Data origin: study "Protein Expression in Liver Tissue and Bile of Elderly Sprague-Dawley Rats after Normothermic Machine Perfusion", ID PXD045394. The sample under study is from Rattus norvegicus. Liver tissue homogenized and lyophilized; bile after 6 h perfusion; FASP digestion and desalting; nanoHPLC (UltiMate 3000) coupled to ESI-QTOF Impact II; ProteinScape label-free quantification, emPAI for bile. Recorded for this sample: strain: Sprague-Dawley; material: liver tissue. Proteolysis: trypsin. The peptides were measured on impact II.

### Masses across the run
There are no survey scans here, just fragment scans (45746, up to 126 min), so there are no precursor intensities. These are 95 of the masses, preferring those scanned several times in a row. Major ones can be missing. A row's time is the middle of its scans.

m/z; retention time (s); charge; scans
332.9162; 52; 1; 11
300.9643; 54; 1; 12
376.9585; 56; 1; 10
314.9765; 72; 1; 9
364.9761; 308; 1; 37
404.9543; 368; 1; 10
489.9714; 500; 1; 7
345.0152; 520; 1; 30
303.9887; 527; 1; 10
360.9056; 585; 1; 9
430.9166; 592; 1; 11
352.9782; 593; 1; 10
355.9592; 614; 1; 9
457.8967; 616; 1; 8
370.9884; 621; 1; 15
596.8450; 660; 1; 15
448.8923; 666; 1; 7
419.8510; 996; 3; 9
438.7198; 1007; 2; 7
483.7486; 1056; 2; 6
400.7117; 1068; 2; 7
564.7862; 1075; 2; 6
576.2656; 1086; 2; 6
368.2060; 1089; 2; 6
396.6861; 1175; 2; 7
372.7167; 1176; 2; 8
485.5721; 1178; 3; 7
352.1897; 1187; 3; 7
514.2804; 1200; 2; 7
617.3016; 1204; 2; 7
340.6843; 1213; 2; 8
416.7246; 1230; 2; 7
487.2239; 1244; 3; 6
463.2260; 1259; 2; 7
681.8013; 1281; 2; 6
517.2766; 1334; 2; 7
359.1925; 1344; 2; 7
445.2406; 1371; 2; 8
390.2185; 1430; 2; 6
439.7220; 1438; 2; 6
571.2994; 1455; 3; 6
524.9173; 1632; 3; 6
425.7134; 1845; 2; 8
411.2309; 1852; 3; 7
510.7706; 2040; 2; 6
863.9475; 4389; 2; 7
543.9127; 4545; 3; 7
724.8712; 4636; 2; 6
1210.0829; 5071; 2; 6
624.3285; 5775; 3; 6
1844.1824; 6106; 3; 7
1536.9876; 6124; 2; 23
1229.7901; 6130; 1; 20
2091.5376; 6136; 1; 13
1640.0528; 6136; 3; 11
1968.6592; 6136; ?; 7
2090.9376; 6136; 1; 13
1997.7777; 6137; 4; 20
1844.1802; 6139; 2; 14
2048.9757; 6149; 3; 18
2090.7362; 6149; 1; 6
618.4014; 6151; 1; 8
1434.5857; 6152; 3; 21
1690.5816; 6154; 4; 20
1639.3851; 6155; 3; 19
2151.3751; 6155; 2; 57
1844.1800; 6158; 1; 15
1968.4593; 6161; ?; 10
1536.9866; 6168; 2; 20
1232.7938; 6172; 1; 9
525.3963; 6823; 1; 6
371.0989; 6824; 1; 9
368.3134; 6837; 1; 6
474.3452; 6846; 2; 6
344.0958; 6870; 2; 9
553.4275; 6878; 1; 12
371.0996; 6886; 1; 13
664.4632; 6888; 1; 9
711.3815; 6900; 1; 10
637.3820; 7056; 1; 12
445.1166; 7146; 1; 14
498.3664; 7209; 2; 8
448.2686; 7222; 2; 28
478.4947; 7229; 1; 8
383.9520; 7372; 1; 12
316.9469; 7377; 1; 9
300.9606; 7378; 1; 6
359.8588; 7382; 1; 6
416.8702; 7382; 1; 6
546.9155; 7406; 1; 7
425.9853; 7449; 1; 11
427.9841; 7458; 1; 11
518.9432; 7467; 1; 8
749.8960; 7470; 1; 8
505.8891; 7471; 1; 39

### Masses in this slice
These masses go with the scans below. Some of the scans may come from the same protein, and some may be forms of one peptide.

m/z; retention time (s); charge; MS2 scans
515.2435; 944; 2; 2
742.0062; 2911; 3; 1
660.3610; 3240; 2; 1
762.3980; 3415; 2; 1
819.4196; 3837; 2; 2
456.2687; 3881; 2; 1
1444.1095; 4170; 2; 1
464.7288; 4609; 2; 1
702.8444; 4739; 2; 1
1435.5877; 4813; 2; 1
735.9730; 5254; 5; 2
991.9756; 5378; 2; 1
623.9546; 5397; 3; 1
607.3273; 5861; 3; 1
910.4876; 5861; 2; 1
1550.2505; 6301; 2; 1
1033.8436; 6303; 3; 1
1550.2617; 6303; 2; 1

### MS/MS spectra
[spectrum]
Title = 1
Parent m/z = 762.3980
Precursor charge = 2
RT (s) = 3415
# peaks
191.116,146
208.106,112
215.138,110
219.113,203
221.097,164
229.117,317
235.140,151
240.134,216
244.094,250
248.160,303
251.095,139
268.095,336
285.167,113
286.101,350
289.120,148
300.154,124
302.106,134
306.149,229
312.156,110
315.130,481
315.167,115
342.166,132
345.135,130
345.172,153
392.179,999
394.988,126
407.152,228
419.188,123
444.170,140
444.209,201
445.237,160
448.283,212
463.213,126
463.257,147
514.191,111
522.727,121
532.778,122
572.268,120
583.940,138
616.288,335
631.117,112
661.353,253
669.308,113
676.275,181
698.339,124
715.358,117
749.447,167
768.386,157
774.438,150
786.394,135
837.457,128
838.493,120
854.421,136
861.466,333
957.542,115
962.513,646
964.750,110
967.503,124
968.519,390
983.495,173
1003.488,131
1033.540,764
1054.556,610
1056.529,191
First choice: LDYVATSINEAVTK
Match confidence: almost certain
From: Aspartate aminotransferase, cytoplasmic (Got1, P13221)
Peak labels: {"y2+": 248.160, "y6+": 661.353, "y7+": 774.438, "y8+": 861.466, "y9+": 962.513, "y10+": 1033.540, "b2+": 229.117, "b3+": 392.179, "internal-EAV": 300.154, "internal-NEA": 315.130, "internal-SIN": 315.167, "internal-SINE": 444.209}

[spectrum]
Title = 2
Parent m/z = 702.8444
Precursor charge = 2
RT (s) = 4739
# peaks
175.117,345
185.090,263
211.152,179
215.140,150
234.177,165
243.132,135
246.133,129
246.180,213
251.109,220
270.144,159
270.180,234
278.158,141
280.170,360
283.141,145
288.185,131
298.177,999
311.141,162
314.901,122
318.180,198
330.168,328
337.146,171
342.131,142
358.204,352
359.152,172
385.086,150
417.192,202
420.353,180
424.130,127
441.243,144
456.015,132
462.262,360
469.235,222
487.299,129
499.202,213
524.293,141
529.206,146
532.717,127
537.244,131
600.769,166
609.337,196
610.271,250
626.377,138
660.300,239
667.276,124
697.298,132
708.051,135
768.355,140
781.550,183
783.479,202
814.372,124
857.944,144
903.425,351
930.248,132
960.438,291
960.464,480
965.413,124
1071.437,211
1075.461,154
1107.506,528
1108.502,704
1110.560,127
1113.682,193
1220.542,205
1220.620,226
First choice: SPLFGMYFSVEK
Match confidence: about even
From: Mitochondrial amidoxime reducing component 2 (Mtarc2, O88994), if the peptide is right
Peak labels: {"y4+": 462.262, "y7+": 903.425, "y8+": 960.438, "y9+": 1107.506, "y10+": 1220.620, "b2+": 185.090, "b3+": 298.177, "y3-NH3+": 358.204, "b3-H2O+": 280.170, "a3+": 270.180, "internal-LFG": 318.180, "internal-FGMY": 499.202, "y9+ isotope": 1108.502}

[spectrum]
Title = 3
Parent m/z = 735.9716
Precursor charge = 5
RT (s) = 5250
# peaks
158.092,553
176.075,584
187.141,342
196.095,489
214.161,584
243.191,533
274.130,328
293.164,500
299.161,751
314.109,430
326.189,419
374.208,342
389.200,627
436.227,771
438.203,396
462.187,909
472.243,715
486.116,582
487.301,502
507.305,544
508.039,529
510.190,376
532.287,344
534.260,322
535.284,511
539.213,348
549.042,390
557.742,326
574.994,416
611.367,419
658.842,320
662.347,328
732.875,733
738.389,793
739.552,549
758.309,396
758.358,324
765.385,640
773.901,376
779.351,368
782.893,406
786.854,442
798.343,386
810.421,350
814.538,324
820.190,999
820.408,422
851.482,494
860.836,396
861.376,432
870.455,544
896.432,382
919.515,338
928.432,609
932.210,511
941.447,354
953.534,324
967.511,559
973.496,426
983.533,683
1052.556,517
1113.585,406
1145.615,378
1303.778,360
First choice: LGQHVPTLHPTSEELTIAGMTFTTFDLGGHLQAR
Match confidence: about even
From: Small COPII coat GTPase SAR1B (Sar1b, Q5HZY2), if the peptide is right
Peak labels: {"y3+": 374.208, "y4+": 487.301, "y7+": 738.389, "y8+": 851.482, "y10+": 1113.585, "b4+": 436.227, "b5+": 535.284, "b9+": 983.533, "b15++": 820.408, "y1-NH3+": 158.092, "y14-NH3++": 773.901, "b10-NH3++": 532.287}

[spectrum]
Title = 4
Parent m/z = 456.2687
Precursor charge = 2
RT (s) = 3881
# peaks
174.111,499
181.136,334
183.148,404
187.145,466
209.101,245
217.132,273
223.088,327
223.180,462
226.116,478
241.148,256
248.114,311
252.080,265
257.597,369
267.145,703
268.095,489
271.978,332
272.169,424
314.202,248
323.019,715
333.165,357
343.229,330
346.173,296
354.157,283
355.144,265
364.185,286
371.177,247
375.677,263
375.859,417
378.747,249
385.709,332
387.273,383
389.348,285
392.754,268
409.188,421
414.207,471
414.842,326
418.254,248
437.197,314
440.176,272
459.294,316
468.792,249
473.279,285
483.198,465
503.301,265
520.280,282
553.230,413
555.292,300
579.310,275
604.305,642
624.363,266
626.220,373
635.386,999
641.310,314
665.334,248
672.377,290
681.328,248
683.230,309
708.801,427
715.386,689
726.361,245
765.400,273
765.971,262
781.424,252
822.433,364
First choice: not identified

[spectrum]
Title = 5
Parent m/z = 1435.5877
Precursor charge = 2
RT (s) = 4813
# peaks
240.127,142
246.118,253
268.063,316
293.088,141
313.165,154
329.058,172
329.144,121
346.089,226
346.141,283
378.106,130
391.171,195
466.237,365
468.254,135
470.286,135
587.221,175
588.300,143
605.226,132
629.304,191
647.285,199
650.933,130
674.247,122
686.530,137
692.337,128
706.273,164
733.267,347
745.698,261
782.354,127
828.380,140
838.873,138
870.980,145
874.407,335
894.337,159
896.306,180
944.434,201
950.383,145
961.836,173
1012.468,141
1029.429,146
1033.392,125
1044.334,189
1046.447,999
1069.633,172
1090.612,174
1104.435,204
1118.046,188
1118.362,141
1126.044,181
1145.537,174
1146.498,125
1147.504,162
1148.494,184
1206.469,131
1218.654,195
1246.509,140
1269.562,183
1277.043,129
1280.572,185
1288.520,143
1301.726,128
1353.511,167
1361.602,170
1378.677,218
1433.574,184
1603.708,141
First choice: (-17.03)-QAYEEEYGSNLEDDVVGDTSGYYQR
Match confidence: highly likely
From: Annexin A5 (Anxa5, P14668)
Peak labels: {"y3+": 466.237, "y4+": 629.304, "y7+": 874.407, "y9+": 1046.447, "y10+": 1145.537, "y14+": 1603.708, "b3+": 346.141, "b6+": 733.267, "y9-NH3+": 1029.429}

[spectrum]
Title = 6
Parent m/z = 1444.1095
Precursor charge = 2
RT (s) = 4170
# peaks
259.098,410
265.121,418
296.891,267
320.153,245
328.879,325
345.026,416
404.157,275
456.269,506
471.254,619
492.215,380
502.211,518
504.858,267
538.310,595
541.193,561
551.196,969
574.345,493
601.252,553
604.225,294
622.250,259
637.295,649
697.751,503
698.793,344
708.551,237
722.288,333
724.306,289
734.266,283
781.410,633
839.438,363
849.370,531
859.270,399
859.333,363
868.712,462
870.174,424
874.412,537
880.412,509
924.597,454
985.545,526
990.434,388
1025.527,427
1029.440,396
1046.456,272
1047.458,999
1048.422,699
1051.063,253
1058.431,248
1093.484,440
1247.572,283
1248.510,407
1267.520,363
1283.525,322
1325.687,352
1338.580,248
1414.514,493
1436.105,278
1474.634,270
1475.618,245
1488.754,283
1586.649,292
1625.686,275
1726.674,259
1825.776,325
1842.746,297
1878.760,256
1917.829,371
First choice: QAYEEEYGSNLEDDVVGDTSGYYQR
Match confidence: about even
From: Annexin A5 (Anxa5, P14668), if the peptide is right
Peak labels: {"y7+": 874.412, "y9+": 1046.456, "y13+": 1474.634, "y17+": 1917.829, "b4+": 492.215, "y9-NH3+": 1029.440, "y14-NH3+": 1586.649, "b5-NH3+": 604.225, "b11-NH3+": 1267.520}

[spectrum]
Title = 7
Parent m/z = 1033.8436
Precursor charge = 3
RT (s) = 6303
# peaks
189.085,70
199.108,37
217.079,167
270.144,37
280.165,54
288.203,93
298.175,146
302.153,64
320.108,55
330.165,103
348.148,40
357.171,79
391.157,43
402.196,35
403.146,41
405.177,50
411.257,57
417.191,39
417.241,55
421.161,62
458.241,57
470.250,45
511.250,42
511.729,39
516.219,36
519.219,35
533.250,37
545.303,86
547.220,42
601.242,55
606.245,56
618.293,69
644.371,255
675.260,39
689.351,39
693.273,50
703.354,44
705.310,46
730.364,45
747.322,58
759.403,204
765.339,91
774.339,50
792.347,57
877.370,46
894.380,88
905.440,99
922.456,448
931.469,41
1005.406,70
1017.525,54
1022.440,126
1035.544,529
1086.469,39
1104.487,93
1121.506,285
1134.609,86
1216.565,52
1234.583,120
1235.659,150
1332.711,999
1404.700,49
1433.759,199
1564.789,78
First choice: SELSSNFEQVILGMMTPTVLYDVQELR
Match confidence: almost certain
From: Annexin A4 (Anxa4, P55260)
Peak labels: {"y2+": 288.203, "y3+": 417.241, "y4+": 545.303, "y5+": 644.371, "y6+": 759.403, "y7+": 922.456, "y8+": 1035.544, "y9+": 1134.609, "y10+": 1235.659, "y11+": 1332.711, "y12+": 1433.759, "y13+": 1564.789, "b2+": 217.079, "b3+": 330.165, "b7+": 765.339, "b8+": 894.380, "b9+": 1022.440, "b10+": 1121.506, "b11+": 1234.583, "b13+": 1404.700, "y7-NH3+": 905.440, "y8-H2O+": 1017.525, "b6-NH3+": 601.242, "b7-H2O+": 747.322, "b9-NH3+": 1005.406, "b10-NH3+": 1104.487, "a2+": 189.085, "internal-TP": 199.108, "internal-PTV-H2O": 280.165, "internal-PTV": 298.175, "internal-LGM": 302.153, "internal-GMM": 320.108, "internal-NFE": 391.157, "internal-LSSN": 402.196, "internal-FEQ": 405.177, "internal-PTVL": 411.257, "internal-NFEQ": 519.219, "internal-PTVLYD": 689.351}

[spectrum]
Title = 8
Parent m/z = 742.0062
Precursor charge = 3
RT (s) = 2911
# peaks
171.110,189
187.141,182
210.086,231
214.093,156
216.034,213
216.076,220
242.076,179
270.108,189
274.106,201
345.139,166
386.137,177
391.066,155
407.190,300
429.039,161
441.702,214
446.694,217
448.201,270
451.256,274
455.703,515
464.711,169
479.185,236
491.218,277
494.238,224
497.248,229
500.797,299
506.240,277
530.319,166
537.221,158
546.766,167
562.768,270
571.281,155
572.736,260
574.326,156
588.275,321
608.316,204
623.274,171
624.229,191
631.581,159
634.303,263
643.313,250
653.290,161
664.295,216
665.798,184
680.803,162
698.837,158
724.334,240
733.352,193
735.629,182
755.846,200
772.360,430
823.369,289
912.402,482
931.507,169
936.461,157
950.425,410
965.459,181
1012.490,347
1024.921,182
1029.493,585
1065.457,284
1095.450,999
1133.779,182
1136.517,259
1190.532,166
First choice: GLGHEEAESADVGTVETTMYK
Match confidence: highly likely
From: Interferon gamma inducible protein, isoform CRA_a (Ifi47, A6HDU9)
Peak labels: {"y5+": 643.313, "y6+": 772.360, "y9+": 1029.493, "b2+": 171.110, "b5+": 494.238, "b6+": 623.274, "b8+": 823.369, "b9++": 455.703, "b10++": 491.218, "y9-H2O++": 506.240, "b9-H2O++": 446.694, "internal-SAD": 274.106}

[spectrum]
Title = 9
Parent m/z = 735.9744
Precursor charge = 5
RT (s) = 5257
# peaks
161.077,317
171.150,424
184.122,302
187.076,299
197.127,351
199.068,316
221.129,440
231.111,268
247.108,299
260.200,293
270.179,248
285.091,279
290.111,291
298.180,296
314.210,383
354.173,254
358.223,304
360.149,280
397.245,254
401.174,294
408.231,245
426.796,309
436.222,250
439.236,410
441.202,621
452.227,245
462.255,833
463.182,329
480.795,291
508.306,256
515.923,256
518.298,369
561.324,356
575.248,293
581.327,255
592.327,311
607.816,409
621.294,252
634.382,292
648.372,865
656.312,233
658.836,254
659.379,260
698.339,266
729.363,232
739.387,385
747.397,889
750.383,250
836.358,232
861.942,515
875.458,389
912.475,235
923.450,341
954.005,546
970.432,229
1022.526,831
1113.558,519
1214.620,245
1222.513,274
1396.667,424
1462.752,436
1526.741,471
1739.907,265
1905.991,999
First choice: LGQHVPTLHPTSEELTIAGMTFTTFDLGGHLQAR
Match confidence: about even
From: Small COPII coat GTPase SAR1B (Sar1b, Q5HZY2), if the peptide is right
Peak labels: {"y10+": 1113.558, "y11+": 1214.620, "y11++": 607.816, "y12+++": 439.236, "y13+": 1462.752, "b4+": 436.222, "b14+": 1526.741, "b16-H2O++": 861.942, "b18-H2O++": 954.005, "a4+": 408.231}

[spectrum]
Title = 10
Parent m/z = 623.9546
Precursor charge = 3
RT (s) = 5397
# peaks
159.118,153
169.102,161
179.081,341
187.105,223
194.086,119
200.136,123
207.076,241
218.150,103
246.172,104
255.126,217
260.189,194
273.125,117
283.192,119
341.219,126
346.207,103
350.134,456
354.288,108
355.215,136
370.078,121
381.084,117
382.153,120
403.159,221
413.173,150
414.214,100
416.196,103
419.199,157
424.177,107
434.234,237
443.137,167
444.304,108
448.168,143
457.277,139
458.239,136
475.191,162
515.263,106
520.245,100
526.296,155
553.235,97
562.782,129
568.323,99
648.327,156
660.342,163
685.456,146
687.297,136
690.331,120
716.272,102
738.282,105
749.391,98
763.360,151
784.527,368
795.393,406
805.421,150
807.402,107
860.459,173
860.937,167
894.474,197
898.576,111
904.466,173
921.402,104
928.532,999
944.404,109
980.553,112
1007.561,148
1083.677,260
First choice: DVGMDESEIVFVDWTK
Match confidence: highly likely
From: Alpha-1-acid glycoprotein (Orm1, P02764)
Peak labels: {"y3+": 434.234, "y5+": 648.327, "y6+": 795.393, "b4+": 403.159, "a2+": 187.105}

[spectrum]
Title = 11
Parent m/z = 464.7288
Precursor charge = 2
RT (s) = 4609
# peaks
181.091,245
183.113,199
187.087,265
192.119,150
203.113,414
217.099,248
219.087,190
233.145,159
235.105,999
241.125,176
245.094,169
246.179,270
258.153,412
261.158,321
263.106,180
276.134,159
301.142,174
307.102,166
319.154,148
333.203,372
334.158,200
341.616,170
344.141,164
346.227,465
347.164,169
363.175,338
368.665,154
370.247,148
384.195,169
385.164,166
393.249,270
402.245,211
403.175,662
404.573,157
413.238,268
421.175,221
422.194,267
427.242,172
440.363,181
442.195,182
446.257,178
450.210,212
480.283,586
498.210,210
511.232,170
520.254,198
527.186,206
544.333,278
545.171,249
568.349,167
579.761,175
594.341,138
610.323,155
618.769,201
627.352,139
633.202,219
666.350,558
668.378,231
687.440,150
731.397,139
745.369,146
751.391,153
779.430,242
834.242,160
First choice: DFWSFVK
Match confidence: highly likely
From: Interferon gamma inducible protein, isoform CRA_a (Ifi47, A6HDU9)
Peak labels: {"y2+": 246.179, "y3+": 393.249, "y4+": 480.283, "y5+": 666.350, "b2+": 263.106, "b2-H2O+": 245.094, "a2+": 235.105}

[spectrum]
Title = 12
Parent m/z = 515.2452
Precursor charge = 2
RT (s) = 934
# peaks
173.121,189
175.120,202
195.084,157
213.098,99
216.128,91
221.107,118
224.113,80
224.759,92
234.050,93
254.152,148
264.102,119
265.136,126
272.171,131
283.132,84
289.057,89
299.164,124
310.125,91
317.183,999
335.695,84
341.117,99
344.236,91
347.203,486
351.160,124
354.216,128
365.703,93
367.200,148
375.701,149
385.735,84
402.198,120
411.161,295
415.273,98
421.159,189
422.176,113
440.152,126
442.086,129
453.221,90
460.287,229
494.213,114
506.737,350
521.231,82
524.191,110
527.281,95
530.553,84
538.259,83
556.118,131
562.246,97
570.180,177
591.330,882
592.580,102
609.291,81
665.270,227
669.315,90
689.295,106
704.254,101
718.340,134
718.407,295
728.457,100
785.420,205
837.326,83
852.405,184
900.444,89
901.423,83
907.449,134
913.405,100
First choice: EDGHMITAR
Match confidence: highly likely
From: Mitochondrial amidoxime reducing component 2 (Mtarc2, O88994)
Peak labels: {"y1+": 175.120, "y3+": 347.203, "y4+": 460.287, "y5+": 591.330, "y7+": 785.420, "y8+": 900.444, "b6-H2O+": 665.270, "parent-NH3++": 506.737}

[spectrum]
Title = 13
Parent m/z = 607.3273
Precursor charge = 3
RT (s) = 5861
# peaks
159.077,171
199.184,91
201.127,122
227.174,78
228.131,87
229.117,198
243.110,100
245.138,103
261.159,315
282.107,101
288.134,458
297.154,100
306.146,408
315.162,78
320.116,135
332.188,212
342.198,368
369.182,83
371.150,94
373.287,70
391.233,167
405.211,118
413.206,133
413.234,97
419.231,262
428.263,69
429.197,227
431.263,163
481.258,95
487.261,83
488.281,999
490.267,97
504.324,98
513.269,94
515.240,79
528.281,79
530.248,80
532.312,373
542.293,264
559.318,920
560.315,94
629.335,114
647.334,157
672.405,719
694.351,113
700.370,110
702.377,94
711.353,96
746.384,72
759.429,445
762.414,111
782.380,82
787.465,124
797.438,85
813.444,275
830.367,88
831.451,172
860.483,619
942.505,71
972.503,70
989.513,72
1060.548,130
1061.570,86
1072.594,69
First choice: GTFLLDLAETSLAGVANK
Match confidence: almost certain
From: Band 3 anion transport protein (Slc4a1, P23562)
Peak labels: {"y2+": 261.159, "y3+": 332.188, "y4+": 431.263, "y5+": 488.281, "y6+": 559.318, "y7+": 672.405, "y8+": 759.429, "y9+": 860.483, "y10+": 989.513, "y11+": 1060.548, "b2+": 159.077, "b3+": 306.146, "b4+": 419.231, "b5+": 532.312, "b6+": 647.334, "b8+": 831.451, "b10+": 1061.570, "y3-NH3+": 315.162, "y6-NH3+": 542.293, "y10-NH3+": 972.503, "b3-H2O+": 288.134, "b6-H2O+": 629.335, "b8-H2O+": 813.444, "b9-H2O+": 942.505, "a4+": 391.233, "internal-LL": 227.174, "internal-LD": 229.117, "internal-DLAE": 429.197}

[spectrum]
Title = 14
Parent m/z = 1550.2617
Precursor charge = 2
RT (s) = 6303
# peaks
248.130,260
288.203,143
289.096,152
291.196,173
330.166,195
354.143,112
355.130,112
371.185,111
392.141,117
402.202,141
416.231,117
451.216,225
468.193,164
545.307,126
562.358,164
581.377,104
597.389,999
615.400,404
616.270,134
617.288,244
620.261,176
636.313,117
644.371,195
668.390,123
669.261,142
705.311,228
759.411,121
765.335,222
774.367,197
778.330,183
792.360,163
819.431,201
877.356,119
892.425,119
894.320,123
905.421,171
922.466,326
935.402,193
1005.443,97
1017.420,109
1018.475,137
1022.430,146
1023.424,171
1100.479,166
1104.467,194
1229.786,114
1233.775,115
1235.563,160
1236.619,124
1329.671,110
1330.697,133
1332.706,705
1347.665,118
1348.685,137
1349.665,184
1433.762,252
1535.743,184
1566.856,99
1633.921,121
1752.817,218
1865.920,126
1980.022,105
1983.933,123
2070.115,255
Same neutral mass as scan 7, in a different charge state and at about the same time. The peaks in common include that scan's b9+, y2+, y4+, y5+, y6+, y7+, y11+ and y12+.
First choice: SELSSNFEQVILGMMTPTVLYDVQELR
Match confidence: almost certain
From: Annexin A4 (Anxa4, P55260)
Peak labels: {"y2+": 288.203, "y4+": 545.307, "y5+": 644.371, "y6+": 759.411, "y7+": 922.466, "y11+": 1332.706, "y12+": 1433.762, "y16+": 1865.920, "b3+": 330.166, "b7+": 765.335, "b9+": 1022.430, "b12+": 1347.665, "b14+": 1535.743, "y7-NH3+": 905.421, "b8-NH3+": 877.356, "b10-NH3+": 1104.467, "b12-H2O+": 1329.671, "b9+ isotope": 1023.424}

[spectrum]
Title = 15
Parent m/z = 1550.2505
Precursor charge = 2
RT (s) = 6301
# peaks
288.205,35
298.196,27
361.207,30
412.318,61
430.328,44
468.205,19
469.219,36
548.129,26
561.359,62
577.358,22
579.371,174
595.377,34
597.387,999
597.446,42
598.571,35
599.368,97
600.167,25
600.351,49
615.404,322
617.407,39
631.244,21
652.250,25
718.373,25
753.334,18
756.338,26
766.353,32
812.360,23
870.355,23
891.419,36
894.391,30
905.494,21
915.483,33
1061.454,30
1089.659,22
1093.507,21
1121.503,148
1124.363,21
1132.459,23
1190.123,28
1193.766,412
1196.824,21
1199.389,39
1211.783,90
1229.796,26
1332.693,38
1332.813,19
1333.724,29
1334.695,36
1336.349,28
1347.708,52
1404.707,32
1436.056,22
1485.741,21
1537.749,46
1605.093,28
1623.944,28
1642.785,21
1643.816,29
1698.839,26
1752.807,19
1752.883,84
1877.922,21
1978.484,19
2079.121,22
Same neutral mass as scan 7, in a different charge state and at about the same time. Shared peaks include scan 7's b8+, b10+, b13+ and y2+.
First choice: SELSSNFEQVILGMMTPTVLYDVQELR
Match confidence: about even
From: Annexin A4 (Anxa4, P55260), if the peptide is right
Peak labels: {"y2+": 288.205, "y15+": 1752.883, "b8+": 894.391, "b10+": 1121.503, "b12+": 1347.708, "b13+": 1404.707}

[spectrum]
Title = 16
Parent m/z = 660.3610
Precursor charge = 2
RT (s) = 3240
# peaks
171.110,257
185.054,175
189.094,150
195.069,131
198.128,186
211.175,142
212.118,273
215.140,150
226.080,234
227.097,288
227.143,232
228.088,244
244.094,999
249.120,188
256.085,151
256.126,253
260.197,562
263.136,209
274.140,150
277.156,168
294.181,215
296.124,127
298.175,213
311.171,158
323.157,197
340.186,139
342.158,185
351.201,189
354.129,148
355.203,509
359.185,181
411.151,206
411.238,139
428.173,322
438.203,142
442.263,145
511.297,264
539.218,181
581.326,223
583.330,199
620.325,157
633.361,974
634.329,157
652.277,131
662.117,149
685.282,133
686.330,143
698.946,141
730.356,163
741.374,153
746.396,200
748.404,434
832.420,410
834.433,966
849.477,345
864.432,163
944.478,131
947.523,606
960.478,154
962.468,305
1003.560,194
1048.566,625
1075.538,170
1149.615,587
First choice: VATTLSNPELFK
Match confidence: almost certain
From: Aspartate aminotransferase, cytoplasmic (Got1, P13221)
Peak labels: {"y2+": 294.181, "y5+": 633.361, "y7+": 834.433, "y8+": 947.523, "y9+": 1048.566, "y10+": 1149.615, "b2+": 171.110, "y2-NH3+": 277.156, "internal-ATT": 274.140, "internal-PEL": 340.186}

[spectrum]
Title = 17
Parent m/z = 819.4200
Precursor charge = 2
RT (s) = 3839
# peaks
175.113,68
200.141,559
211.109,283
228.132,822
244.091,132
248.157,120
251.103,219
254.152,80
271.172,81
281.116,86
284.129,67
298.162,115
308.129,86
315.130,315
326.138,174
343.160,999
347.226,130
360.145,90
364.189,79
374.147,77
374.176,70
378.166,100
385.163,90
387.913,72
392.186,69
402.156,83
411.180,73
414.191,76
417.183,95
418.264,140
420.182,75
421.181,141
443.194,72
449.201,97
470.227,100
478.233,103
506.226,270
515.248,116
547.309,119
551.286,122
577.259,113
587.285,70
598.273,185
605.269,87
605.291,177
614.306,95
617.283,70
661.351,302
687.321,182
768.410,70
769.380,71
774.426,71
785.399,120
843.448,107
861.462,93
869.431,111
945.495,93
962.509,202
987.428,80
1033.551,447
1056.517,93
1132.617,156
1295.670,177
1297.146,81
Compared with scan 1, this peptide measures about 114.04 Da heavier. Shared peaks include scan 1's y2+, y6+, y7+, y8+, y9+ and y10+. Shifted by that mass: scan 1's b2+ to 343.160 (b3+ here), b3+ to 506.226 (b4+ here).
First choice: NLDYVATSINEAVTK
Match confidence: almost certain
From: Aspartate aminotransferase, cytoplasmic (Got1, P13221)
Peak labels: {"y2+": 248.157, "y3+": 347.226, "y4+": 418.264, "y5+": 547.309, "y6+": 661.351, "y7+": 774.426, "y8+": 861.462, "y9+": 962.509, "y10+": 1033.551, "y11+": 1132.617, "y12+": 1295.670, "b2+": 228.132, "b3+": 343.160, "b4+": 506.226, "b5+": 605.291, "y8-H2O+": 843.448, "y9-NH3+": 945.495, "b2-NH3+": 211.109, "b3-NH3+": 326.138, "b5-H2O+": 587.285, "a2+": 200.141, "internal-NE": 244.091, "internal-NEA": 315.130, "internal-DYV": 378.166, "internal-DYVA": 449.201}

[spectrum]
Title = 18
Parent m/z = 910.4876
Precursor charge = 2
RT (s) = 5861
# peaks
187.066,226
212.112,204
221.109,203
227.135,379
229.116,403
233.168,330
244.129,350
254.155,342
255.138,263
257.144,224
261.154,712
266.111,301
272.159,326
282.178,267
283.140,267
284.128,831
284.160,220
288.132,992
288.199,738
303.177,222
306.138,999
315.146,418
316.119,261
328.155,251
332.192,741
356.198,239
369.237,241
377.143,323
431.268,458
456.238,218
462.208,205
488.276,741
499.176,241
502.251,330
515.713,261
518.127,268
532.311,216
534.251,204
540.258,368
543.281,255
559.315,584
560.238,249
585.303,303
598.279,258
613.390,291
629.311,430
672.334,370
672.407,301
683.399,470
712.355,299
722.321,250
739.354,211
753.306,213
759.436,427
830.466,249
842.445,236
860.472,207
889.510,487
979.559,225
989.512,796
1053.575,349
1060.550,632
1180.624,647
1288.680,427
The same neutral mass as scan 13, at another charge and at about the same time. Recurring here: scan 13's y4+, y5+, y6+, y7+, y8+, y9+, y10+ and y11+.
First choice: GTFLLDLAETSLAGVANK
Match confidence: almost certain
From: Band 3 anion transport protein (Slc4a1, P23562)
Peak labels: {"y2+": 261.154, "y3+": 332.192, "y4+": 431.268, "y5+": 488.276, "y6+": 559.315, "y7+": 672.407, "y8+": 759.436, "y9+": 860.472, "y10+": 989.512, "y11+": 1060.550, "y13+": 1288.680, "b5+": 532.311, "y2-NH3+": 244.129, "b3-H2O+": 288.132, "internal-SLA": 272.159}

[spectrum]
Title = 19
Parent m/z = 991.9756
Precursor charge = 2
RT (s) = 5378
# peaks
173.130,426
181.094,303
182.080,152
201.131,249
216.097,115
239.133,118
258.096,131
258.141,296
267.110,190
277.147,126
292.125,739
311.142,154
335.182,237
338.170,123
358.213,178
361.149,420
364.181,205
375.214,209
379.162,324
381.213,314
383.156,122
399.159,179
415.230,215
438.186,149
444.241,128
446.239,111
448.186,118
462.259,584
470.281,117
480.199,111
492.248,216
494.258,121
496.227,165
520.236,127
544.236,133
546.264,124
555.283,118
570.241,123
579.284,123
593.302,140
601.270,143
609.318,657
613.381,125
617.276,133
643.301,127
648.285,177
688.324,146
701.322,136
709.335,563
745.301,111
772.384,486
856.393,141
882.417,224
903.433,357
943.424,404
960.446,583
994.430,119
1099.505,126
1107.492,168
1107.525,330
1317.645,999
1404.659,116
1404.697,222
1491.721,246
First choice: SLYQSSPLFGMYFSVEK
Match confidence: highly likely
From: Mitochondrial amidoxime reducing component 2 (Mtarc2, O88994)
Peak labels: {"y4+": 462.259, "y5+": 609.318, "y6+": 772.384, "y7+": 903.433, "y8+": 960.446, "y9+": 1107.525, "y11+": 1317.645, "y12+": 1404.697, "y13+": 1491.721, "b3+": 364.181, "b4+": 492.248, "b5+": 579.284, "y2-H2O+": 258.141, "y4-H2O+": 444.241, "y8-NH3+": 943.424, "a2+": 173.130, "internal-QS": 216.097, "internal-YF": 311.142, "internal-PLF": 358.213, "internal-YQS-H2O": 361.149, "internal-YQS": 379.162, "internal-PLFGMY": 709.335}

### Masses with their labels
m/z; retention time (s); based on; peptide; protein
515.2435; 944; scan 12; EDGHMITAR; Mtarc2
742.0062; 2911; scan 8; GLGHEEAESADVGTVETTMYK; Ifi47
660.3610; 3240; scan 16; VATTLSNPELFK; Got1
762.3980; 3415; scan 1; LDYVATSINEAVTK; Got1
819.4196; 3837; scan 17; NLDYVATSINEAVTK; Got1
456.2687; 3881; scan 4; unassigned; -
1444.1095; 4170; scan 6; QAYEEEYGSNLEDDVVGDTSGYYQR (uncertain); Anxa5, if the peptide is right
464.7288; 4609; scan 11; DFWSFVK; Ifi47
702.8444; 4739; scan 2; SPLFGMYFSVEK (only a guess); Mtarc2, if the peptide is right
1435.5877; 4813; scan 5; (-17.03)-QAYEEEYGSNLEDDVVGDTSGYYQR; Anxa5
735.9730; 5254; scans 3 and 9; LGQHVPTLHPTSEELTIAGMTFTTFDLGGHLQAR (uncertain); Sar1b, if the peptide is right
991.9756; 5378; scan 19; SLYQSSPLFGMYFSVEK; Mtarc2
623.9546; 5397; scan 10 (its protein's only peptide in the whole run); DVGMDESEIVFVDWTK; Orm1 (rests on one peptide)
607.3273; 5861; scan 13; GTFLLDLAETSLAGVANK; Slc4a1
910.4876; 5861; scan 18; GTFLLDLAETSLAGVANK; Slc4a1
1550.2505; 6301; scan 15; SELSSNFEQVILGMMTPTVLYDVQELR (uncertain); Anxa4, if the peptide is right
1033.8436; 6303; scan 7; SELSSNFEQVILGMMTPTVLYDVQELR; Anxa4
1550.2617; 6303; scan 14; SELSSNFEQVILGMMTPTVLYDVQELR; Anxa4

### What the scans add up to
- Scans 1, 16 and 17: 3 peptides of Aspartate aminotransferase, cytoplasmic (Got1, P13221). These scans cover residues 307-318 and 397-411 of its 413 residues.
- Scans 8 and 11: 2 peptides of Interferon gamma inducible protein, isoform CRA_a (Ifi47, A6HDU9). These scans cover residues 108-128 and 366-372 of its 432 residues.
- Scans 12 and 19: 2 peptides of Mitochondrial amidoxime reducing component 2 (Mtarc2, O88994). These scans cover residues 98-106 and 307-323 of its 338 residues. Scan 2 may belong here too.